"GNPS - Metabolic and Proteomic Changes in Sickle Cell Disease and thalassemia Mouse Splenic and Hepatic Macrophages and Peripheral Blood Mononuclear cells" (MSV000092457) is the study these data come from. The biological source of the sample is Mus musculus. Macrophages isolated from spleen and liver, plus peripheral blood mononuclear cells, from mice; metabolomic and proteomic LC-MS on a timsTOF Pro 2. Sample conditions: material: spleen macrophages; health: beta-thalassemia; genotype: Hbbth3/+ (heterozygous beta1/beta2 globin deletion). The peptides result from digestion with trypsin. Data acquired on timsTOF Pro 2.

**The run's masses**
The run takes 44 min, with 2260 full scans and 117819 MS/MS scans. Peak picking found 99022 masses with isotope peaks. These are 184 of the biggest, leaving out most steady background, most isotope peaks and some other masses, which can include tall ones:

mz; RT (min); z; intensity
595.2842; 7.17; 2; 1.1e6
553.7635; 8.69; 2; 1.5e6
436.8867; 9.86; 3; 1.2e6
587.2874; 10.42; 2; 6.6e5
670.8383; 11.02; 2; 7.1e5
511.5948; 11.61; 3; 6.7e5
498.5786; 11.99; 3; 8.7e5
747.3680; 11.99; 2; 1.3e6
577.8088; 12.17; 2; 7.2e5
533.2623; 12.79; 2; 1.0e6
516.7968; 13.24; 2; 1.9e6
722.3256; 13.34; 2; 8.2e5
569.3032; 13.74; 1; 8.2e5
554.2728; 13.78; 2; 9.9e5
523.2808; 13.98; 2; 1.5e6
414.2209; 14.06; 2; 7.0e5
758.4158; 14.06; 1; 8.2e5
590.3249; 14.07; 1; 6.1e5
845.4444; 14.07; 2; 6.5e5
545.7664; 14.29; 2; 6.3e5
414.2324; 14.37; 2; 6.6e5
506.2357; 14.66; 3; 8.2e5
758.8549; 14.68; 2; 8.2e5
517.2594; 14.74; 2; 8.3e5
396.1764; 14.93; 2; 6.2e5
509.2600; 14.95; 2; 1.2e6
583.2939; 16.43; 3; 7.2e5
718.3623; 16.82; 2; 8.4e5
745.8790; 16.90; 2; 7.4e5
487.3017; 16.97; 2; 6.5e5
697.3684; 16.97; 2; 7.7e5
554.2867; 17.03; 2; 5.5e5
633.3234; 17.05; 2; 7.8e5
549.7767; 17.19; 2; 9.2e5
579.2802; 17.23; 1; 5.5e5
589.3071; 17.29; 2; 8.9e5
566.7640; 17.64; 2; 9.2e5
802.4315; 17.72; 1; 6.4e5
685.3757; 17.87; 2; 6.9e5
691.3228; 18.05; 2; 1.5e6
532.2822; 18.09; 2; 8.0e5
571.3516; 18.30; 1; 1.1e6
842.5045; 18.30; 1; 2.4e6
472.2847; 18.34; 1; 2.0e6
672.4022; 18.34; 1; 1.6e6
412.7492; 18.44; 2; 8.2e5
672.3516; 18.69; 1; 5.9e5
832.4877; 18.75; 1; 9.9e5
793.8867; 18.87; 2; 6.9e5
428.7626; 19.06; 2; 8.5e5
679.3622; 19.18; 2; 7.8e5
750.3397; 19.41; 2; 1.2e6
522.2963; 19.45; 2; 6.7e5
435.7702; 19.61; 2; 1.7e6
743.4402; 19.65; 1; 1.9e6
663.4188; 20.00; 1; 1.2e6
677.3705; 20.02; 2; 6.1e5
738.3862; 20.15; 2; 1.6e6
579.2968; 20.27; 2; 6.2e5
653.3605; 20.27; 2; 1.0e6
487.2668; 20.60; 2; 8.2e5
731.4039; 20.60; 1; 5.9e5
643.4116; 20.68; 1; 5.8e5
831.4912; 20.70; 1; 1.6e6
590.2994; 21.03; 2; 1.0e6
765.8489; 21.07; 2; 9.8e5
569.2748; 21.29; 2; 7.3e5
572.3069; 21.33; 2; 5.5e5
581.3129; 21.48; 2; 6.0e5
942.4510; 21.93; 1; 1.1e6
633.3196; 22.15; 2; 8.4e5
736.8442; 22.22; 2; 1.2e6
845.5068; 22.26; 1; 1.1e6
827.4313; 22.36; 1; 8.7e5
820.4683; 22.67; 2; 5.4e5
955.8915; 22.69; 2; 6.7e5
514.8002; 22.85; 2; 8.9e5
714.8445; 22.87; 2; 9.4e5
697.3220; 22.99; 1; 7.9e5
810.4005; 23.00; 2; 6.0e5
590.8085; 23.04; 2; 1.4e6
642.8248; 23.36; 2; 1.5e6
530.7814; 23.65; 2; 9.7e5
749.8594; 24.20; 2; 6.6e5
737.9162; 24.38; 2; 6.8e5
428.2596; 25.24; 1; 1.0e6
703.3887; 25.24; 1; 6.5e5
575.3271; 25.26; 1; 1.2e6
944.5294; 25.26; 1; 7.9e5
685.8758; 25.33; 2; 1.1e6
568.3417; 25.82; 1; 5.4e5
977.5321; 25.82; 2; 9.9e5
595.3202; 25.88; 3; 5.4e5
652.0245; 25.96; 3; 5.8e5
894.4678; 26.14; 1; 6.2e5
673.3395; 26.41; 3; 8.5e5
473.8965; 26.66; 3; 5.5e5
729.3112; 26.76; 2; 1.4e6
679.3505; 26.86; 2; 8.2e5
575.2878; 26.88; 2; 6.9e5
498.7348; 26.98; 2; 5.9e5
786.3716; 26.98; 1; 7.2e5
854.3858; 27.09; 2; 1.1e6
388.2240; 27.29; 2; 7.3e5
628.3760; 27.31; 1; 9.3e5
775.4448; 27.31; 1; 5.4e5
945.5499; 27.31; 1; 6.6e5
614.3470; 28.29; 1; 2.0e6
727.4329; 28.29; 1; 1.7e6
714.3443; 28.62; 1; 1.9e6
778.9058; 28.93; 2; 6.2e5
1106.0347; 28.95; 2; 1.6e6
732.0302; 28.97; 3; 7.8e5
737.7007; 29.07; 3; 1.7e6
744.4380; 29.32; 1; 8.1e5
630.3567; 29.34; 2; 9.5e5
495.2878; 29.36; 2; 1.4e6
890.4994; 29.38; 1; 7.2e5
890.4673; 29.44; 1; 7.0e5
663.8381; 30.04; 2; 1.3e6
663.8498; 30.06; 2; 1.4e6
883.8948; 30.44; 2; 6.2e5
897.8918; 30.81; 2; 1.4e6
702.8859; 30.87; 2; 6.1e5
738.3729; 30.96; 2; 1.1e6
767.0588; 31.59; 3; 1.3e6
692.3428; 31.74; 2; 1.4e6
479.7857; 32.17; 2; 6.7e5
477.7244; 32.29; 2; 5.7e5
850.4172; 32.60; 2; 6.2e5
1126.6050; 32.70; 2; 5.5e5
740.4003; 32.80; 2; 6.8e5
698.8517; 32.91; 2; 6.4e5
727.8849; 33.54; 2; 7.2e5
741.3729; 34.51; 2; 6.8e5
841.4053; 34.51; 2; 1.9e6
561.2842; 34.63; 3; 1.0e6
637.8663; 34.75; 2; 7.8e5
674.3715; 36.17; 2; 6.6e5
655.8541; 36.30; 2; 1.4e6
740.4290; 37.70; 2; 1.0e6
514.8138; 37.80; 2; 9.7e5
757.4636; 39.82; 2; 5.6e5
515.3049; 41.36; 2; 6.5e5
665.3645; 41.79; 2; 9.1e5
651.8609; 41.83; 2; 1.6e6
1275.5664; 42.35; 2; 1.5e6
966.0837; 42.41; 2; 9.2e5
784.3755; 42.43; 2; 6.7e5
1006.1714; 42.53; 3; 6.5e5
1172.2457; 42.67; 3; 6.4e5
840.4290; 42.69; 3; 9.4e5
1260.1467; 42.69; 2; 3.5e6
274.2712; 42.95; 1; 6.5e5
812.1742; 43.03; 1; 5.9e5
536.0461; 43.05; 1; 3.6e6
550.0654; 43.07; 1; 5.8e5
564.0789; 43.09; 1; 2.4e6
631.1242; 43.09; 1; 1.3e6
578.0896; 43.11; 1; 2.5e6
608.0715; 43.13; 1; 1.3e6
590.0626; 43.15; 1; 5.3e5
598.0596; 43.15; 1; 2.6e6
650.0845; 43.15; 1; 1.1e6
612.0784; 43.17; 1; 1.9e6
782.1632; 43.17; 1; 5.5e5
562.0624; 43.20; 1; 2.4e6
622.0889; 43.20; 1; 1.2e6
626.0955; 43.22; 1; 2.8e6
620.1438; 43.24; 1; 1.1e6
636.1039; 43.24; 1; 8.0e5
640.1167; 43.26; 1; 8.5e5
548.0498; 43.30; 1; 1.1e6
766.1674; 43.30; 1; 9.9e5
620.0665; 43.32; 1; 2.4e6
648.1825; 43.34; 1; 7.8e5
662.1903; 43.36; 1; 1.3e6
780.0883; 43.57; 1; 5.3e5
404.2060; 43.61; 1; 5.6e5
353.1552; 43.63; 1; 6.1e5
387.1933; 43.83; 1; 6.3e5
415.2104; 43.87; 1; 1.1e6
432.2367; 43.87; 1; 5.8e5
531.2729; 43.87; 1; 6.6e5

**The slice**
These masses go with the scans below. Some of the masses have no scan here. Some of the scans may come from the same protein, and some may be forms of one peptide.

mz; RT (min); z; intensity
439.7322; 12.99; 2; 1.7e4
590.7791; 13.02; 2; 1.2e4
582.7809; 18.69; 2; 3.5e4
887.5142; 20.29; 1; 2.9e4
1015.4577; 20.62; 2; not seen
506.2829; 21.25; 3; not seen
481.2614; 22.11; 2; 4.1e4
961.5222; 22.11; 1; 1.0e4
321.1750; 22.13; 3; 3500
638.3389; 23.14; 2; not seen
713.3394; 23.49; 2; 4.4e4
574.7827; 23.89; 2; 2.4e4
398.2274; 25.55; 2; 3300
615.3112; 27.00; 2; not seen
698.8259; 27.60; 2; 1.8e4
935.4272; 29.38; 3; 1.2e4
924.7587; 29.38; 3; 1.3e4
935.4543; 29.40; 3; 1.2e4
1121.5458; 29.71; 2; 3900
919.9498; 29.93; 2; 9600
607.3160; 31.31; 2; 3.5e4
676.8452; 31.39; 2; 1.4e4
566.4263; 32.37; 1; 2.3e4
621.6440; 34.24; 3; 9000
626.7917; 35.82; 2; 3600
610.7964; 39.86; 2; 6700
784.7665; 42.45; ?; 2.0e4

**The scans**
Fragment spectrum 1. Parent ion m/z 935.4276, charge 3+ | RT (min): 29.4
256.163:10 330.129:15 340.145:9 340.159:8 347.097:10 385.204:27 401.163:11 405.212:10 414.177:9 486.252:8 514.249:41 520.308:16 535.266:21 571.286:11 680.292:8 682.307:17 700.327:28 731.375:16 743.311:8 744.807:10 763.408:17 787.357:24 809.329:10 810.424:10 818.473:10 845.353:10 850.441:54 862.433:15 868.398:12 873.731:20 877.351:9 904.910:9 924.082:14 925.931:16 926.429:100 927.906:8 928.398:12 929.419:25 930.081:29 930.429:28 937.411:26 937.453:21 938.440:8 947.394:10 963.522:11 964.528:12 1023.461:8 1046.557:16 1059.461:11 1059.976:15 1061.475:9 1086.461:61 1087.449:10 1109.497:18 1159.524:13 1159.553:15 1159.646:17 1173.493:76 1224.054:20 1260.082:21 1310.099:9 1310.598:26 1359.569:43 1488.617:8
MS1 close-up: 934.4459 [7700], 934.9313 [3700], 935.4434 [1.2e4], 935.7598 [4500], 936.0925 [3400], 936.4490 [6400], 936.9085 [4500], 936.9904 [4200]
Fragment annotation: nothing assigned
Putative peptide: no confident match

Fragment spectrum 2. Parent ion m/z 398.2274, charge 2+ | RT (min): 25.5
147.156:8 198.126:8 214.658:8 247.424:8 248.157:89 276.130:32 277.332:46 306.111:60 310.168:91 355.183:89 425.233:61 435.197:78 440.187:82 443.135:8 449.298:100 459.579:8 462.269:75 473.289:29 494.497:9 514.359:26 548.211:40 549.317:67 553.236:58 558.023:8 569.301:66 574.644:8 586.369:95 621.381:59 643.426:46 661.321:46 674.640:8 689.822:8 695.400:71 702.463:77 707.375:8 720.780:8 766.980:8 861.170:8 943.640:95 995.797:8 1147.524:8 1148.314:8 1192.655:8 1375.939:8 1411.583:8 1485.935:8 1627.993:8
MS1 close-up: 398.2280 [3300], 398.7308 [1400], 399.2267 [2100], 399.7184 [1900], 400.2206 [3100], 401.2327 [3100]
Fragment annotation: nothing assigned
Putative peptide: unassigned

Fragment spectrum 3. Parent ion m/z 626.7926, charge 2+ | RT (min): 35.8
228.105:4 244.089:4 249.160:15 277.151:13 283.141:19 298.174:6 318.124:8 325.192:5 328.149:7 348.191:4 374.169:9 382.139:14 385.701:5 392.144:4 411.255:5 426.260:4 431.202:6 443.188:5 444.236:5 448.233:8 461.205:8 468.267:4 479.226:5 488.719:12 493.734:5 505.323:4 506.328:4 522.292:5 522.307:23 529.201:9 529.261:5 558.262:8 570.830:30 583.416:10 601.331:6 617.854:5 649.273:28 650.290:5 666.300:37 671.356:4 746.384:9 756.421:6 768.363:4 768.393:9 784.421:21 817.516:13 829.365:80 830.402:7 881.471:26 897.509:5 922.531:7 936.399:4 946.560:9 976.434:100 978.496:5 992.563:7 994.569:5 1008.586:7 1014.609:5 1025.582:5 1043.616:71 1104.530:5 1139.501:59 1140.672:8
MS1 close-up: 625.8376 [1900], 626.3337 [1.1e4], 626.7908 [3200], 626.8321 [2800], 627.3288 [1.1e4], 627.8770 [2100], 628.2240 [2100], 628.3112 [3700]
Fragment annotation:
- 448.23: y3 +LC[+57.0215]R
- 666.30: y4 +W[+31.9898]
- 829.37: y5 +Y
- 976.43: y6 +F
- 488.72: y6^2+
- 1139.50: y7 +Y
- 277.15: b2 +IY
- 318.12: y2-17
- 431.20: y3-17
- 649.27: y4-17
- 249.16: a2
- 382.14: int. YW[+31.9898]
Putative peptide: IYFYW[+31.9898]LC[+57.0215]R, probability 0.90
From: NADPH oxidase 2 (Cybb, Q61093) (or a close relative)

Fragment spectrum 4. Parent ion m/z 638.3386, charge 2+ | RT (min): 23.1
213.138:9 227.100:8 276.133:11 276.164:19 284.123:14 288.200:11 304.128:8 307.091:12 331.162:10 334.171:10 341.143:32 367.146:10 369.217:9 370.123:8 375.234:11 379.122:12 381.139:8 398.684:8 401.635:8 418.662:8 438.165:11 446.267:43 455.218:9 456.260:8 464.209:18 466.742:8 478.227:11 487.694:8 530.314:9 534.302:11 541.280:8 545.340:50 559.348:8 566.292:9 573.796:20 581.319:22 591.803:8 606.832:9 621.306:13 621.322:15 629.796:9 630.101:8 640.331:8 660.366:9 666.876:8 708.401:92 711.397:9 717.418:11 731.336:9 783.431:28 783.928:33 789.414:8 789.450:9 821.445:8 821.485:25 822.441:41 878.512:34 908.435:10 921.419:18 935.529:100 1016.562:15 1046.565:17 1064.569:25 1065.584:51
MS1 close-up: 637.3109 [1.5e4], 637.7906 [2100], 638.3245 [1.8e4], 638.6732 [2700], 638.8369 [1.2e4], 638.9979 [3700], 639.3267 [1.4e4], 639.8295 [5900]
Fragment annotation:
- 276.16: y2 +TR
- 375.23: y3 +V
- 446.27: y4 +A
- 545.34: y5 +V
- 708.40: y6 +Y
- 821.49: y7 +L
- 878.51: y8 +G
- 935.53: y9 +G
- 1064.57: y10 +E
- 581.32: y11^2+ +P
- 341.14: b3 +NPE
- 731.34: b7
- 1046.57: y10-18
- 381.14: b4-17
- 438.17: b5-17
- 227.10: int. PE
- 284.12: int. PEG
Putative peptide: NPEGGLYVAVTR, probability 0.99
From: NADPH oxidase 2 (Cybb, Q61093)

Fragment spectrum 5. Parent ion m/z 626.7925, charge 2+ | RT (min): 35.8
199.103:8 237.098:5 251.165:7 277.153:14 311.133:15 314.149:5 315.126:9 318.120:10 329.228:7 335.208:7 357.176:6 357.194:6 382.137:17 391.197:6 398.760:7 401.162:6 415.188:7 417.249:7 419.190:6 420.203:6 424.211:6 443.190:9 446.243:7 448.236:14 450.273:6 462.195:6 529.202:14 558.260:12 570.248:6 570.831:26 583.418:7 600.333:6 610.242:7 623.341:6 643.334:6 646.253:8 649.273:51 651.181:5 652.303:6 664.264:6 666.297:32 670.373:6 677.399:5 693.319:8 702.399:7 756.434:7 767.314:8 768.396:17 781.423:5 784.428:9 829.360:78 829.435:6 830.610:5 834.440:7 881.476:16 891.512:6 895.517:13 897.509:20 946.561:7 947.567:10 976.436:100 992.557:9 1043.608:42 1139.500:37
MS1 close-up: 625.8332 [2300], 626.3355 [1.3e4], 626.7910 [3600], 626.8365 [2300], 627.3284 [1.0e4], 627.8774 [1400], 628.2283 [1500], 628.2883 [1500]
The same precursor as scan 3 and at about the same time. Shared peaks include scan 3's b2, y3, y4, y5, y6 and y7.
Fragment annotation:
- 448.24: y3 +LC[+57.0215]R
- 666.30: y4 +W[+31.9898]
- 829.36: y5 +Y
- 415.19: y5^2+
- 976.44: y6 +F
- 1139.50: y7 +Y
- 570.25: y7^2+
- 277.15: b2 +IY
- 318.12: y2-17
- 649.27: y4-17
- 382.14: int. YW[+31.9898]
Putative peptide: IYFYW[+31.9898]LC[+57.0215]R, probability 0.90
From: NADPH oxidase 2 (Cybb, Q61093) (or a close relative)

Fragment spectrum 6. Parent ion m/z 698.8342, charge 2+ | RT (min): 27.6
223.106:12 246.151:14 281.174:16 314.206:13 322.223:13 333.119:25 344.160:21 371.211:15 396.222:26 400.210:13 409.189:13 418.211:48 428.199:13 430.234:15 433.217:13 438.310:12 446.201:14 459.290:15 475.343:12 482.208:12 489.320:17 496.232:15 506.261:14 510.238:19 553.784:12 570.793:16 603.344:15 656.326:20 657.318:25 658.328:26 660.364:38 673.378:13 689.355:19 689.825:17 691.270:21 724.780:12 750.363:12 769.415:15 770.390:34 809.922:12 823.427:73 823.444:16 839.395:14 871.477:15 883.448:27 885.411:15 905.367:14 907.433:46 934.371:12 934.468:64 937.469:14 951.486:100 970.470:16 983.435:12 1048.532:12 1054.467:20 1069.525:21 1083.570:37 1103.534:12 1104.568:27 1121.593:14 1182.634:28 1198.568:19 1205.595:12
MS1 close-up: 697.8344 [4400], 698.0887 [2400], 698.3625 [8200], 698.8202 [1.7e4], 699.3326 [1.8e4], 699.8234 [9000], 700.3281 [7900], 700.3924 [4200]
Fragment annotation:
- 603.34: y5
- 660.36: y6 +G
- 823.43: y7 +Y
- 951.49: y8 +Q
- 1121.59: y10 +GI
- 333.12: b4
- 446.20: b5 +I
- 1104.57: y10-17
- 418.21: a5
- 314.21: int. ISL
Putative peptide: MGSGIQYGDISLR, probability 0.90
From: Ras-related protein Rab-4B (Rab4b, Q91ZR1)

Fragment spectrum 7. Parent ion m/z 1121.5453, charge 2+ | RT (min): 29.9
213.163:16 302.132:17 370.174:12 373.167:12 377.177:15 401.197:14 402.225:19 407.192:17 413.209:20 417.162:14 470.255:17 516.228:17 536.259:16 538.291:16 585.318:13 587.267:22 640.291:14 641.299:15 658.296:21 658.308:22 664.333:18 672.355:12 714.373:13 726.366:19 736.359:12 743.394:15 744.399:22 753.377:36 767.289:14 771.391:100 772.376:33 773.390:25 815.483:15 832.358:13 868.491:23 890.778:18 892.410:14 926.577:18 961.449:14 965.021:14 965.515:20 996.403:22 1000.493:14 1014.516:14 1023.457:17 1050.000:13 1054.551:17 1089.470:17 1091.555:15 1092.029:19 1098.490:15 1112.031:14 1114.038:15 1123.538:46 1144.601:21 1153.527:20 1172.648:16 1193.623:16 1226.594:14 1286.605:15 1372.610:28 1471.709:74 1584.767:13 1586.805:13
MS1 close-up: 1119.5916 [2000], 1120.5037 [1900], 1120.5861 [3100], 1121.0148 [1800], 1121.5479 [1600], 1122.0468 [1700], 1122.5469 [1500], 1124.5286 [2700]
Fragment annotation:
- 868.49: y9
- 1144.60: y11 +FE
- 1471.71: y14 +PDD
- 736.36: y14^2+
- 516.23: b5
- 587.27: b6 +A
- 658.31: b7 +A
- 771.39: b8 +L
- 1098.49: b11 +PDD
- 640.29: b7-18
- 753.38: b8-18
- 743.39: a8
- 302.13: int. TEA
- 417.16: int. GETE
Putative peptide: VGETEAALPDDFEPQGALAPSK, probability 0.90
From: DNA-directed RNA polymerase I subunit RPA34 (Polr1g, Q76KJ5)

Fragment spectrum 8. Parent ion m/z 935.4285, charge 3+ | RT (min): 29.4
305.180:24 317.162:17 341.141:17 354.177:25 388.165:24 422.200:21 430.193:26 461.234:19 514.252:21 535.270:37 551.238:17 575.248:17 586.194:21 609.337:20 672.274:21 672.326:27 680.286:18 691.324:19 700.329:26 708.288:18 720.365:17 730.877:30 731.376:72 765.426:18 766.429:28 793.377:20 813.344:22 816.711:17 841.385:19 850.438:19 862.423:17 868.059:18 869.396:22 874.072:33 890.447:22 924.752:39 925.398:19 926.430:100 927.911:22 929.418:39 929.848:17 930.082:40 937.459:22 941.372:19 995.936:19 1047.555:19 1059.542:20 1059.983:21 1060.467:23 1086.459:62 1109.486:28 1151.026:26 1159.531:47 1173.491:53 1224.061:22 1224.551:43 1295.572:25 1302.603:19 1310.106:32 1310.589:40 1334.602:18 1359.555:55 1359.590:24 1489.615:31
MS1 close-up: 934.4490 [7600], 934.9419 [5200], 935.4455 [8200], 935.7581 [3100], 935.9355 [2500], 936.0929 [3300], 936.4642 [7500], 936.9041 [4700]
Fragment annotation: nothing assigned
Putative peptide: unassigned

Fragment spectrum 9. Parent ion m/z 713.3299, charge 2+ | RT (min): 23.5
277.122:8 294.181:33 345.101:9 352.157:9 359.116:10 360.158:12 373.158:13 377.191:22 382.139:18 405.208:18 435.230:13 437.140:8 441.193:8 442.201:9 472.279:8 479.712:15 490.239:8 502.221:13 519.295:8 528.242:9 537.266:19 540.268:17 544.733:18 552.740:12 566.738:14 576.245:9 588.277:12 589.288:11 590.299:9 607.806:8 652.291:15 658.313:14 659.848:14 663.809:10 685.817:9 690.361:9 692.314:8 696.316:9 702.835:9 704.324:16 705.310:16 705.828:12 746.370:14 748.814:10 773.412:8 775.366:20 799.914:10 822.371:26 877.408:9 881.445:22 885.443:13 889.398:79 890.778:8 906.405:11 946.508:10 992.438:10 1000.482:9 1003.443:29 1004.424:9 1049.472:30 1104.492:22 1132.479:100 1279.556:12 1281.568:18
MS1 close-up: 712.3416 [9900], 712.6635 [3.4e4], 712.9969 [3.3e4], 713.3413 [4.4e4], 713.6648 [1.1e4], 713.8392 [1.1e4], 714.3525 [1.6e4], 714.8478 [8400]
Fragment annotation:
- 294.18: y2 +FK
- 537.27: y4 +NE
- 652.29: y5 +D
- 1049.47: y8 +PNW
- 377.19: b3 +YGR
- 588.28: b5 +PN
- 889.40: b7 +WD
- 1003.44: b8 +N
- 502.22: b8^2+
- 1132.48: b9 +E
- 566.74: b9^2+
- 1279.56: b10 +F
- 405.21: y3-18
- 704.32: p-18^2+
- 359.12: int. DNE
Putative peptide: YGRPNWDNEFK, probability 0.99
From: NADPH oxidase 2 (Cybb, Q61093)

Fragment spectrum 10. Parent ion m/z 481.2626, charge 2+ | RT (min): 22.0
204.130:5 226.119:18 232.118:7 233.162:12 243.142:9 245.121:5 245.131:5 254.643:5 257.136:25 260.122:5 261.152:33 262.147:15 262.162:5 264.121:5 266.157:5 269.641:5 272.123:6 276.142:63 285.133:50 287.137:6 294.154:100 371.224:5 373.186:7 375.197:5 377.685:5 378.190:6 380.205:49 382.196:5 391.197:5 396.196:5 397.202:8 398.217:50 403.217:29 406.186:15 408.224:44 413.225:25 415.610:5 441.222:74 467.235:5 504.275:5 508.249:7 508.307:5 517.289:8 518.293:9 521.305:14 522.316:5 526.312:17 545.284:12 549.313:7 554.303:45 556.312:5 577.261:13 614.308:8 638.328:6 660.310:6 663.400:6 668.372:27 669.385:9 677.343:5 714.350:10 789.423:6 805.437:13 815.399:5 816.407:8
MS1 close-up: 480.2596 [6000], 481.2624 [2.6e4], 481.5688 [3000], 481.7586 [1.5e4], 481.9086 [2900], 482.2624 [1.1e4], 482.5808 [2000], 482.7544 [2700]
Fragment annotation:
- 261.15: y2 +NK
- 408.22: y3 +F
- 521.31: y4 +I
- 668.37: y5 +F
- 805.44: y6 +H
- 403.22: y6^2+
- 294.15: b3 +GVH
- 441.22: b4 +F
- 554.30: b5 +I
- 815.40: b7 +FN
- 243.14: y2-18
- 391.20: y3-17
- 504.28: y4-17
- 276.14: b3-18
- 266.16: a3
- 413.23: a4
- 526.31: a5
- 257.14: int. HF-28
- 285.13: int. HF
- 398.22: int. HFI
- 545.28: int. HFIF
Putative peptide: GVHFIFNK, probability 0.99
From: NADPH oxidase 2 (Cybb, Q61093)

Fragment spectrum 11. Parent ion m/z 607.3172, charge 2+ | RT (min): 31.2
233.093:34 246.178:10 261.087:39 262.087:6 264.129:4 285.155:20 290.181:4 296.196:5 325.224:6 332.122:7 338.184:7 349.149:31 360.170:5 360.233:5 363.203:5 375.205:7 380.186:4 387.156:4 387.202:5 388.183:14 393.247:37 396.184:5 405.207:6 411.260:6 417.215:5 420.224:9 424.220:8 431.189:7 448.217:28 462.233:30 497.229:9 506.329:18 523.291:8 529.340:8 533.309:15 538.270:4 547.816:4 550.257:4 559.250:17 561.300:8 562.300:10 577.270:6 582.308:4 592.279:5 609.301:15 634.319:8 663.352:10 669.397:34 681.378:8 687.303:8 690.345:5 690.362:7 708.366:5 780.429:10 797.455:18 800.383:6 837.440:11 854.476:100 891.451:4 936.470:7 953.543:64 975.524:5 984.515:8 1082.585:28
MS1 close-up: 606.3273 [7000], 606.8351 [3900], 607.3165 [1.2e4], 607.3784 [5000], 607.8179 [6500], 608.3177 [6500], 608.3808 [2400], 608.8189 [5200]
Fragment annotation:
- 246.18: y2 +VK
- 393.25: y3 +F
- 506.33: y4 +I
- 669.40: y5 +Y
- 797.46: y6 +Q
- 854.48: y7 +G
- 953.54: y8 +V
- 1082.59: y9 +E
- 261.09: b2 +ME
- 780.43: y6-17
- 837.44: y7-17
- 233.09: a2
- 285.16: int. VGQ
- 349.15: int. GQY
- 424.22: int. YIF
- 448.22: int. VGQY
- 462.23: int. GQYI
- 523.29: int. YIFV
Putative peptide: MEVGQYIFVK, probability 0.99
From: NADPH oxidase 2 (Cybb, Q61093)

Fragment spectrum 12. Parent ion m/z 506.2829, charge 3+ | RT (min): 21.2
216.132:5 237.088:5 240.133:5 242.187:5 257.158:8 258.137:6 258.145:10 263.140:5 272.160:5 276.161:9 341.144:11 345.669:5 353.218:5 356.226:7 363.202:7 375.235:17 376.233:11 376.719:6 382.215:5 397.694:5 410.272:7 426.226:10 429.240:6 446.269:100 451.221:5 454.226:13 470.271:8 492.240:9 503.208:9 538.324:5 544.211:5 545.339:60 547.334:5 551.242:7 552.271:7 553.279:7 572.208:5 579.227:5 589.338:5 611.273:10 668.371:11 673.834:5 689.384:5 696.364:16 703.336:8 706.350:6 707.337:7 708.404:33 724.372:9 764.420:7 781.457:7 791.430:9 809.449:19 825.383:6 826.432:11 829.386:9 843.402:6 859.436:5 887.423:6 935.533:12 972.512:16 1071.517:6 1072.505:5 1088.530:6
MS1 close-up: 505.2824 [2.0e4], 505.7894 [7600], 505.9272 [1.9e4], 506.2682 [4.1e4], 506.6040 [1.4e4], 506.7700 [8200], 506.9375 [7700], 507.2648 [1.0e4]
Compared with scan 4, this peptide measures about 241.16 Da heavier. The peaks in common include scan 4's y2, y3, y4, y5, y6 and y9. Shifted by that mass: that scan's b7 to 972.51 (b9 here).
Fragment annotation:
- 276.16: y2 +TR
- 375.24: y3 +V
- 446.27: y4 +A
- 545.34: y5 +V
- 708.40: y6 +Y
- 935.53: y9 +GGL
- 242.19: b2 +IK
- 356.23: b3 +N
- 696.36: b7
- 809.45: b8 +L
- 972.51: b9 +Y
- 429.24: y4-17
- 791.43: b8-18
- 668.37: a7
- 781.46: a8
- 263.14: int. YV
- 272.16: int. AVT
- 341.14: int. NPE
- 454.23: int. PEGGL
Putative peptide: IKNPEGGLYVAVTR, probability 0.99
From: NADPH oxidase 2 (Cybb, Q61093)

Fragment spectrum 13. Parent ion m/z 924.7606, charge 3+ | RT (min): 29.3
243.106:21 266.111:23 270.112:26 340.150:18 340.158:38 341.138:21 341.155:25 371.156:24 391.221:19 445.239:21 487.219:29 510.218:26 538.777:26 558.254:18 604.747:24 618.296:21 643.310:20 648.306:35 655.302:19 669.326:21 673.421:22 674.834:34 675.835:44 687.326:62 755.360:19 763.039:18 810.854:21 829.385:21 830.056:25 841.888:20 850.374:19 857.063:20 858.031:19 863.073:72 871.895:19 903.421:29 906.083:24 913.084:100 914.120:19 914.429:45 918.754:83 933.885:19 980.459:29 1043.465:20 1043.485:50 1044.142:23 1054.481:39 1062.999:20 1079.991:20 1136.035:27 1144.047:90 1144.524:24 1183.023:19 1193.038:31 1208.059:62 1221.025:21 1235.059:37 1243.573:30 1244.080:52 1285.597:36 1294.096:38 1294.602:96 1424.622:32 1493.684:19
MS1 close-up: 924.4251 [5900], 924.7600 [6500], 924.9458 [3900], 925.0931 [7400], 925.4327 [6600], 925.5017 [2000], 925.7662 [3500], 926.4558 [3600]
Fragment annotation:
- 648.31: y5
- 445.24: y7^2+ +KI
- 618.30: y10^2+ +C[+57.0215]AD
- 674.83: y11^2+ +I
- 914.43: y15^2+
- 1043.49: y17^2+ +EE
- 1208.06: y20^2+ +ESL
- 1243.57: y21^2+ +A
- 829.39: y21^3+
- 1294.10: y22^2+ +T
- 863.07: y22^3+
- 487.22: b5
- 687.33: b7 +SL
- 655.30: b12^2+
- 1424.62: b13 +D
- 1063.00: b19^2+
- 1235.06: y21-17^2+
- 1285.60: y22-17^2+
- 270.11: b3-17
- 340.16: b4-18
- 669.33: b7-18
- 933.89: b17-17^2+
- 1054.48: b19-17^2+
- 1183.02: b21-18^2+
- 918.75: p-18^3+
- 558.25: int. IEEW
- 1244.08: y21^2+ M+1
- 1294.60: y22^2+ M+1
Putative peptide: GQTAESLEEHNLDIC[+57.0215]ADKIEEWGK, probability 0.90
From: NADPH oxidase 2 (Cybb, Q61093)

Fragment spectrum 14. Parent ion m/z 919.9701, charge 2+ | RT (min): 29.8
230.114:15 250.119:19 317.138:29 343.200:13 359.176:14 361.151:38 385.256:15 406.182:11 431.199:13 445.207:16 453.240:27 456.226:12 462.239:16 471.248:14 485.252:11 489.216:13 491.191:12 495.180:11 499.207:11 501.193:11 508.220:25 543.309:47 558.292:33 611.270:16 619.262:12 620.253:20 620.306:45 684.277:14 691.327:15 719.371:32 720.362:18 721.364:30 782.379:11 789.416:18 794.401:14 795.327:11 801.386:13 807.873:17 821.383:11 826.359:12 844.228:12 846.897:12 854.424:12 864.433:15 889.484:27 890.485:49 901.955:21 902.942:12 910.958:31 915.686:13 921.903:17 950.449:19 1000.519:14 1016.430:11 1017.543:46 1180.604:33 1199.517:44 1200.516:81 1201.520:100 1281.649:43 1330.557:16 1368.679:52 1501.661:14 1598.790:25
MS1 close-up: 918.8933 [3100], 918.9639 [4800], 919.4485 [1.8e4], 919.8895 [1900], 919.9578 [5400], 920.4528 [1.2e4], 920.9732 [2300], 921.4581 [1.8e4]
Fragment annotation:
- 620.31: y5
- 719.37: y6 +V
- 889.48: y8 +GI
- 1017.54: y9 +Q
- 1180.60: y10 +Y
- 1281.65: y11 +T
- 1368.68: y12 +S
- 343.20: b3 +LQT
- 471.25: b4 +Q
- 558.29: b5 +S
- 950.45: b8 +TYQ
- 1000.52: y9-17
- 854.42: y15-18^2+
- 453.24: b4-18
- 910.96: p-18^2+
- 359.18: int. C[+57.0215]VV
- 445.21: int. QTQS
Putative peptide: LQTQSTYQGIVDC[+57.0215]VVK, probability 0.99
From: Solute carrier family 25 member 45 (Slc25a45, Q8CFJ7)

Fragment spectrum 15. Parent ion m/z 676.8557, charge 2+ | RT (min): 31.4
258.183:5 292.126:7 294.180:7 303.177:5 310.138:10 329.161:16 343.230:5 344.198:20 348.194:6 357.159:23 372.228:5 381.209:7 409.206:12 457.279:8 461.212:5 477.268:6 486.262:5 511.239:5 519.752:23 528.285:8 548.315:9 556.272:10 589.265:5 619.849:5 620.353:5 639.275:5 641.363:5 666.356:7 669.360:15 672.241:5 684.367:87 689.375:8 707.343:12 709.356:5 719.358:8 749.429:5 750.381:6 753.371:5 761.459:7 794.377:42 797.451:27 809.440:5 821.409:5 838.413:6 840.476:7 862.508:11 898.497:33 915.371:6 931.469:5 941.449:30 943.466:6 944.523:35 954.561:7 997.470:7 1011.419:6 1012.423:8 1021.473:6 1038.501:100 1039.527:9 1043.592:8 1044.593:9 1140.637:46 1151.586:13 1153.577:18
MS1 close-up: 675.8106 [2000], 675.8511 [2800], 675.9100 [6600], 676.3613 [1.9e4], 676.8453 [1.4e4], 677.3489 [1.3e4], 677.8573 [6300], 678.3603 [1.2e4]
Fragment annotation:
- 486.26: y4
- 684.37: y6 +PT
- 797.45: y7 +I
- 944.52: y8 +F
- 1043.59: y9 +V
- 1140.64: y10 +P
- 310.14: b3 +DPP
- 409.21: b4 +V
- 556.27: b5 +F
- 669.36: b6 +I
- 666.36: y6-18
- 292.13: b3-18
- 381.21: a4
- 641.36: a6
- 294.18: int. PPV
- 344.20: int. PVF
- 457.28: int. PVFI
- 1044.59: y9 M+1
Putative peptide: DPPVFIPTPVDR, probability 0.99
From: MKIAA0225 protein (Nup205, Q6ZQG1)

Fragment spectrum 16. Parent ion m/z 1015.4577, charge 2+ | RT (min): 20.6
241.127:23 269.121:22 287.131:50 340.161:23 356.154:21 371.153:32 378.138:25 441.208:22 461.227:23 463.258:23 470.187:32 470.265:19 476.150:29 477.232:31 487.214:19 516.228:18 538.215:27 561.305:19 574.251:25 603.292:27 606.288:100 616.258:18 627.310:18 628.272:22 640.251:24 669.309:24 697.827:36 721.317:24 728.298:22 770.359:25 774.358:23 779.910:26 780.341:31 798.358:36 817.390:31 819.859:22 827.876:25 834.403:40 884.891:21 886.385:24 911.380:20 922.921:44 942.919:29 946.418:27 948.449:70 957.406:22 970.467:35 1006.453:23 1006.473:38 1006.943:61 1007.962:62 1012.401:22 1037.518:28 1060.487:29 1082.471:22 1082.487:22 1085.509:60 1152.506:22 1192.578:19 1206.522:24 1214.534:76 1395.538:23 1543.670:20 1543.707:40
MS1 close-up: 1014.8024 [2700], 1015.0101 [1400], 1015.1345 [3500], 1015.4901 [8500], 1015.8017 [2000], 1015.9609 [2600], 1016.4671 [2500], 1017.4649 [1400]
Fragment annotation:
- 606.29: y5
- 721.32: y6 +D
- 834.40: y7 +L
- 948.45: y8 +N
- 1085.51: y9 +H
- 1214.53: y10 +E
- 1543.71: y13 +SLE
- 922.92: y16^2+ +TAE
- 287.13: b3 +GQT
- 487.21: b5 +AE
- 574.25: b6 +S
- 1082.47: b10
- 884.89: b16^2+
- 827.88: y14-18^2+
- 269.12: b3-18
- 340.16: b4-18
- 470.19: b5-17
- 669.31: b7-18
- 798.36: b8-18
- 1006.45: p-18^2+
- 1006.94: p-17^2+
Putative peptide: GQTAESLEEHNLDIC[+57.0215]ADK, probability 0.99
From: NADPH oxidase 2 (Cybb, Q61093)

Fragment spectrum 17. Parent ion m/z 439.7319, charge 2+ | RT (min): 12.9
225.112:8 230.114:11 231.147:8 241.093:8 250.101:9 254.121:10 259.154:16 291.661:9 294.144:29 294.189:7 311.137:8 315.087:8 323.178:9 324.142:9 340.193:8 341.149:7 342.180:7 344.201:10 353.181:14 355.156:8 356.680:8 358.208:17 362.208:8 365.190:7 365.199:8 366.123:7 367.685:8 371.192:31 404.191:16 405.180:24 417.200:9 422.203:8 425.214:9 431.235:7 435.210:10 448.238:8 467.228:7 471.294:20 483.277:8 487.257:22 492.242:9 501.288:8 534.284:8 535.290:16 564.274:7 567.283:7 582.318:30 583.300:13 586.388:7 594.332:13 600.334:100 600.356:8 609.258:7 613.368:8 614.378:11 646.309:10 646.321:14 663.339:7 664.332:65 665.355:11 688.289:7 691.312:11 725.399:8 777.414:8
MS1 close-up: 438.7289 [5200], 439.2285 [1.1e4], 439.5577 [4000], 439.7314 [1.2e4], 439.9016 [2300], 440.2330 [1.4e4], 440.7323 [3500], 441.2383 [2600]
Fragment annotation:
- 294.14: y2 +M[+15.9949]K
- 422.20: y3 +Q
- 535.29: y4 +L
- 664.33: y5 +E
- 777.41: y6 +I
- 358.21: y3-64
- 405.18: y3-17
- 471.29: y4-64
- 600.33: y5-64
- 646.32: y5-18
Putative peptide: TIELQM[+15.9949]K, probability 0.99
From: NADPH oxidase 2 (Cybb, Q61093)

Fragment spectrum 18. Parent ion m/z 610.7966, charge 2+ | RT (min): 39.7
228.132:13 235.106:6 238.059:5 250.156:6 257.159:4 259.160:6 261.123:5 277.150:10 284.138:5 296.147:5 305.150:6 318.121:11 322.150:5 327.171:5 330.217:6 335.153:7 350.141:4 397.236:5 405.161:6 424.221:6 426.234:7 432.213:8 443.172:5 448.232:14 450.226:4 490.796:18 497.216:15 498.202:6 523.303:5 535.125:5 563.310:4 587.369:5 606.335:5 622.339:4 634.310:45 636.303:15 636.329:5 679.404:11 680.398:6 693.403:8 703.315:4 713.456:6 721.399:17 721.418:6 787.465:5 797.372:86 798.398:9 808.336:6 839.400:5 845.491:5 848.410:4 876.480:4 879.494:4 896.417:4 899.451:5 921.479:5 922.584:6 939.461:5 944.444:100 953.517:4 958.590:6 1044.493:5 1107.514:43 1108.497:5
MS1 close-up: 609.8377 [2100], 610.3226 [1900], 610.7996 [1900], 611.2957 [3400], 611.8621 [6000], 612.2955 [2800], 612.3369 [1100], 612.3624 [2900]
Compared with scan 5, this peptide measures about 31.99 Da lighter. Recurring here: that scan's b2 and y3. Shifted by that mass: scan 5's y4 to 634.31, y5 to 797.37, y6 to 944.44, y7 to 1107.51.
Fragment annotation:
- 335.15: y2 +C[+57.0215]R
- 448.23: y3 +L
- 634.31: y4 +W
- 797.37: y5 +Y
- 944.44: y6 +F
- 1107.51: y7 +Y
- 277.15: b2 +IY
- 424.22: b3 +F
- 318.12: y2-17
- 497.22: int. FYW
Putative peptide: IYFYWLC[+57.0215]R, probability 0.90; else IYFYWIC[+57.0215]R, probability 0.05
These differ only by I and L, which have the same mass.
From: NADPH oxidase 2 (Cybb, Q61093) (or a close relative)

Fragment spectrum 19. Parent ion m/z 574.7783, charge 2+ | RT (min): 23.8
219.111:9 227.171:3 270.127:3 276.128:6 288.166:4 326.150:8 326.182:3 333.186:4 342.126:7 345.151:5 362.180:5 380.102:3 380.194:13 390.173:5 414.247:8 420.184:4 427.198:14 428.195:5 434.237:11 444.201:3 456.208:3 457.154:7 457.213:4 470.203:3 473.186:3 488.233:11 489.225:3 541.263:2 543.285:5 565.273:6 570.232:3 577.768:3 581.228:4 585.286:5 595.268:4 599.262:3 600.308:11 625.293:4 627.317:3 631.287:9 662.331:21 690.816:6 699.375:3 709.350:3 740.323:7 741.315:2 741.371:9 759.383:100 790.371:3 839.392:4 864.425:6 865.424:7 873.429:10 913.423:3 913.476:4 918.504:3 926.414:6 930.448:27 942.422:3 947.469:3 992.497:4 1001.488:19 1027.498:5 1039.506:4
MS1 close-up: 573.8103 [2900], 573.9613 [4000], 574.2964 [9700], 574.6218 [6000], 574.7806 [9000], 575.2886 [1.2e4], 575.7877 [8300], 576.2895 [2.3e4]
Fragment annotation:
- 333.19: y2 +WK
- 434.24: y3 +T
- 565.27: y4 +M
- 662.33: y5 +P
- 759.38: y6 +P
- 380.19: y6^2+
- 873.43: y7 +N
- 930.45: y8 +G
- 1001.49: y9 +A
- 219.11: b2 +FA
- 276.13: b3 +G
- 390.17: b4 +N
- 741.37: y6-18
- 913.42: y8-17
- 457.21: y8-17^2+
- 470.20: b5-17
- 362.18: a4
- 326.15: int. PPM
- 427.20: int. PPMT
Putative peptide: FAGNPPMTWK, probability 0.99
From: NADPH oxidase 2 (Cybb, Q61093)

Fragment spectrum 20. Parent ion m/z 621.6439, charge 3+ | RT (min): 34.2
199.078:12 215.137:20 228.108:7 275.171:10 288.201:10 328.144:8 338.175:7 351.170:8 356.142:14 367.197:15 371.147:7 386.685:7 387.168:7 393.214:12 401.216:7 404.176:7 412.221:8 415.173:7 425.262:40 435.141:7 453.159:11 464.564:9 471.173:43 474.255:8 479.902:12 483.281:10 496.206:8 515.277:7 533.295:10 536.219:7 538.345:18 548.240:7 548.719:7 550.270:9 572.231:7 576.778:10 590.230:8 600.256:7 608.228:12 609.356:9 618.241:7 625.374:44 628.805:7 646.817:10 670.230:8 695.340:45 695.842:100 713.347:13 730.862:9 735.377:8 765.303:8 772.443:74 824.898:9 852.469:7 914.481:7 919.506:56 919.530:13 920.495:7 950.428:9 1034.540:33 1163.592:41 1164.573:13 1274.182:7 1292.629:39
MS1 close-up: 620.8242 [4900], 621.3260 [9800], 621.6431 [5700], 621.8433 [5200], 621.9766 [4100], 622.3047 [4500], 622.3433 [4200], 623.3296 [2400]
Fragment annotation:
- 288.20: y2 +IR
- 425.26: y3 +H
- 538.35: y4 +I
- 625.37: y5 +S
- 772.44: y6 +F
- 919.51: y7 +F
- 1034.54: y8 +D
- 1163.59: y9 +E
- 1292.63: y10 +E
- 646.82: y10^2+
- 695.34: y11^2+ +P
- 730.86: y12^2+ +A
- 824.90: y14^2+ +TS
- 550.27: y14^3+
- 215.14: b2 +TL
- 474.26: b5 +TSA
- 356.14: int. PEE
- 471.17: int. PEED
- 618.24: int. PEEDF
- 765.30: int. PEEDFF
Putative peptide: TLTSAPEEDFFSIHIR, probability 0.99
From: NADPH oxidase 2 (Cybb, Q61093)

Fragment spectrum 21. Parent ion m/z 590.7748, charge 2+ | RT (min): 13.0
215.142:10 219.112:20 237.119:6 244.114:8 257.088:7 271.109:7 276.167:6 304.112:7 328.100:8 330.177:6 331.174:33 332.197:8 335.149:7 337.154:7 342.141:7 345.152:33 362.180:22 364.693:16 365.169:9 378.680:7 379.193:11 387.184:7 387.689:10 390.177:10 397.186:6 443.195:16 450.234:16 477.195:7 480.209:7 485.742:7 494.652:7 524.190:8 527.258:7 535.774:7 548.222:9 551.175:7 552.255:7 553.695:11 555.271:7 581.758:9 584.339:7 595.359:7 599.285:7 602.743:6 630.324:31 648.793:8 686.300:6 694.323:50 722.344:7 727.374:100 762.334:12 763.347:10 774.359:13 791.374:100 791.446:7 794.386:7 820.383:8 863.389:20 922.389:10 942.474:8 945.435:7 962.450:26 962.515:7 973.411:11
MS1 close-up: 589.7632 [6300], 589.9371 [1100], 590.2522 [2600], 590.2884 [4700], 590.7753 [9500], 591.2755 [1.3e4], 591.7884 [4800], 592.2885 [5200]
Fragment annotation:
- 450.23: y3 +TW[+15.9949]K
- 694.32: y5 +PM[+15.9949]
- 791.37: y6 +P
- 219.11: b2 +FA
- 390.18: b4 +GN
- 331.17: y2-18
- 630.32: y5-64
- 727.37: y6-64
- 387.18: y6-18^2+
- 362.18: a4
- 443.20: int. PPM[+15.9949]T
Putative peptide: FAGNPPM[+15.9949]TW[+15.9949]K, probability 0.35; else FAGNPP[+15.9949]MTW[+15.9949]K, probability 0.05
Positional isomers that this scan does not fully resolve.
From: NADPH oxidase 2 (Cybb, Q61093), if the peptide is right

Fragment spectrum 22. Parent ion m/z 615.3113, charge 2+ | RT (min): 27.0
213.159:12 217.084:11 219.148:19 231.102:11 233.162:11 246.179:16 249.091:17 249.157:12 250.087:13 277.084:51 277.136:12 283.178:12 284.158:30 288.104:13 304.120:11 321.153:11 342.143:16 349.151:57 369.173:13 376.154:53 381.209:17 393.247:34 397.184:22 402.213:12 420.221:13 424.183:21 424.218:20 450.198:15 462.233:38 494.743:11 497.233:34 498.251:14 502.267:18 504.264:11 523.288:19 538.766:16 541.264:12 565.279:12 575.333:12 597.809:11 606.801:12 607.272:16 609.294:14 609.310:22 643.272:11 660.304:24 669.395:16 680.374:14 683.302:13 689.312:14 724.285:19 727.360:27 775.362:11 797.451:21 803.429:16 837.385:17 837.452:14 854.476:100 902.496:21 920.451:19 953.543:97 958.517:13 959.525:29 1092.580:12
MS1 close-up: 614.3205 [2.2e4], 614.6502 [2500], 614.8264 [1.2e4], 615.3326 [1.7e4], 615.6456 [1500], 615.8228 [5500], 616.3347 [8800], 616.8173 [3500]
Relative to scan 11, this peptide measures about 15.99 Da heavier. The peaks in common include scan 11's y2, y3, y5, y6, y7 and y8. Moved by the same mass: scan 11's b2 to 277.08.
Fragment annotation:
- 246.18: y2 +VK
- 393.25: y3 +F
- 669.40: y5 +YI
- 797.45: y6 +Q
- 854.48: y7 +G
- 953.54: y8 +V
- 277.08: b2 +M[+15.9949]E
- 376.15: b3 +V
- 724.29: b6 +GQY
- 837.39: b7 +I
- 837.45: y7-17
- 369.17: b4-64
- 497.23: b5-64
- 920.45: b8-64
- 249.09: a2
- 606.80: p-17^2+
- 349.15: int. GQY
- 424.22: int. YIF
- 462.23: int. GQYI
- 523.29: int. YIFV
Putative peptide: M[+15.9949]EVGQYIFVK, probability 0.99
From: NADPH oxidase 2 (Cybb, Q61093)

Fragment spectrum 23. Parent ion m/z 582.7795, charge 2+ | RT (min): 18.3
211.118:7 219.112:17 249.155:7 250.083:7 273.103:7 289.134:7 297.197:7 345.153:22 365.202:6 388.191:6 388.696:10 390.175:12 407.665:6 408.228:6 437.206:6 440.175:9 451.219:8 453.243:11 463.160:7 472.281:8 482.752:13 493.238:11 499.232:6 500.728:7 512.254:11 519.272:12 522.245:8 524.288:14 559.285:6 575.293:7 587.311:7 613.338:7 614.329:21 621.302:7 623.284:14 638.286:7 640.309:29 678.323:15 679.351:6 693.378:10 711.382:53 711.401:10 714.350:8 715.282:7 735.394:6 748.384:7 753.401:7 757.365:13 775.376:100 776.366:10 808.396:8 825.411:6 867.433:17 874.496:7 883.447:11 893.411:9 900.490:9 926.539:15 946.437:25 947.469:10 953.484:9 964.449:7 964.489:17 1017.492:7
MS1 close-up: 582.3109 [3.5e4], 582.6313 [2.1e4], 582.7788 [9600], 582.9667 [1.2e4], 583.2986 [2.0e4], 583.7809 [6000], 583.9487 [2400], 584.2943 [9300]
Compared with scan 19, this peptide measures about 16.00 Da heavier. Shared peaks include scan 19's b2 and b4. Shifted by that mass, divided by the ion's charge: that scan's y5 to 678.32, y6 to 775.38, y6^2+ to 388.19, y8 to 946.44.
Fragment annotation:
- 678.32: y5
- 775.38: y6 +P
- 388.19: y6^2+
- 946.44: y8 +GN
- 219.11: b2 +FA
- 390.18: b4 +GN
- 614.33: y5-64
- 711.38: y6-64
- 757.37: y6-18
- 953.48: y9-64
- 500.73: y9-17^2+
Putative peptide: FAGNPPM[+15.9949]TWK, probability 0.90
From: NADPH oxidase 2 (Cybb, Q61093)
Apparently also in the isolation window: SNPNIQAFM[+15.9949]K (2+, m/z 583.28): y4 512.25, y5 640.31, y7 867.43, y8 964.49

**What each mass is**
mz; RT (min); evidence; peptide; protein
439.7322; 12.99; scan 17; TIELQM[+15.9949]K; Cybb
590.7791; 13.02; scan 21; FAGNPPM[+15.9949]TW[+15.9949]K (only a guess); Cybb, if the peptide is right
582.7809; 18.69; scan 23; FAGNPPM[+15.9949]TWK; Cybb
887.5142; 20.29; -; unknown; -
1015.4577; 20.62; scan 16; GQTAESLEEHNLDIC[+57.0215]ADK; Cybb
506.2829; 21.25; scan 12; IKNPEGGLYVAVTR; Cybb
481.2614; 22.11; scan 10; GVHFIFNK; Cybb
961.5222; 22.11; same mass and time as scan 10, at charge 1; GVHFIFNK; Cybb
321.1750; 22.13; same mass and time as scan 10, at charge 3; GVHFIFNK; Cybb
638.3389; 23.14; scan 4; NPEGGLYVAVTR; Cybb
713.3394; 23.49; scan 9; YGRPNWDNEFK; Cybb
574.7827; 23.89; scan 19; FAGNPPMTWK; Cybb
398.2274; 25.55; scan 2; unknown; -
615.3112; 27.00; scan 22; M[+15.9949]EVGQYIFVK; Cybb
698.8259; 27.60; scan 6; MGSGIQYGDISLR; Rab4b
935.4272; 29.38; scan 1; unknown; -
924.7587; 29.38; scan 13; GQTAESLEEHNLDIC[+57.0215]ADKIEEWGK; Cybb
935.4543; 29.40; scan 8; unknown; -
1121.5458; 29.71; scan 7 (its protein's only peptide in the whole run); VGETEAALPDDFEPQGALAPSK; Polr1g (rests on one peptide)
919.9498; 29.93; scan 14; LQTQSTYQGIVDC[+57.0215]VVK; Slc25a45
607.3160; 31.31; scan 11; MEVGQYIFVK; Cybb
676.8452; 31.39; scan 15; DPPVFIPTPVDR; Nup205
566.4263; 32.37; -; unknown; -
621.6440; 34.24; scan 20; TLTSAPEEDFFSIHIR; Cybb
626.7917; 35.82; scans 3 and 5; IYFYW[+31.9898]LC[+57.0215]R; Cybb (or a close relative)
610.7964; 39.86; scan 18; IYFYWLC[+57.0215]R; Cybb (or a close relative)
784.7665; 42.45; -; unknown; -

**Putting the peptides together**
- Scans 3, 4, 5, 9, 10, 11, 12, 13, 16, 17, 18, 19, 20, 22 and 23: 11 peptides of NADPH oxidase 2 (Cybb, Q61093). These scans cover residues 160-173, 230-253, 262-271, 307-313, 319-328, 341-356, 439-446, 511-521 and 560-567 of its 570 residues. 1 of the peptides could also come from a close relative. Scan 21 may belong here too.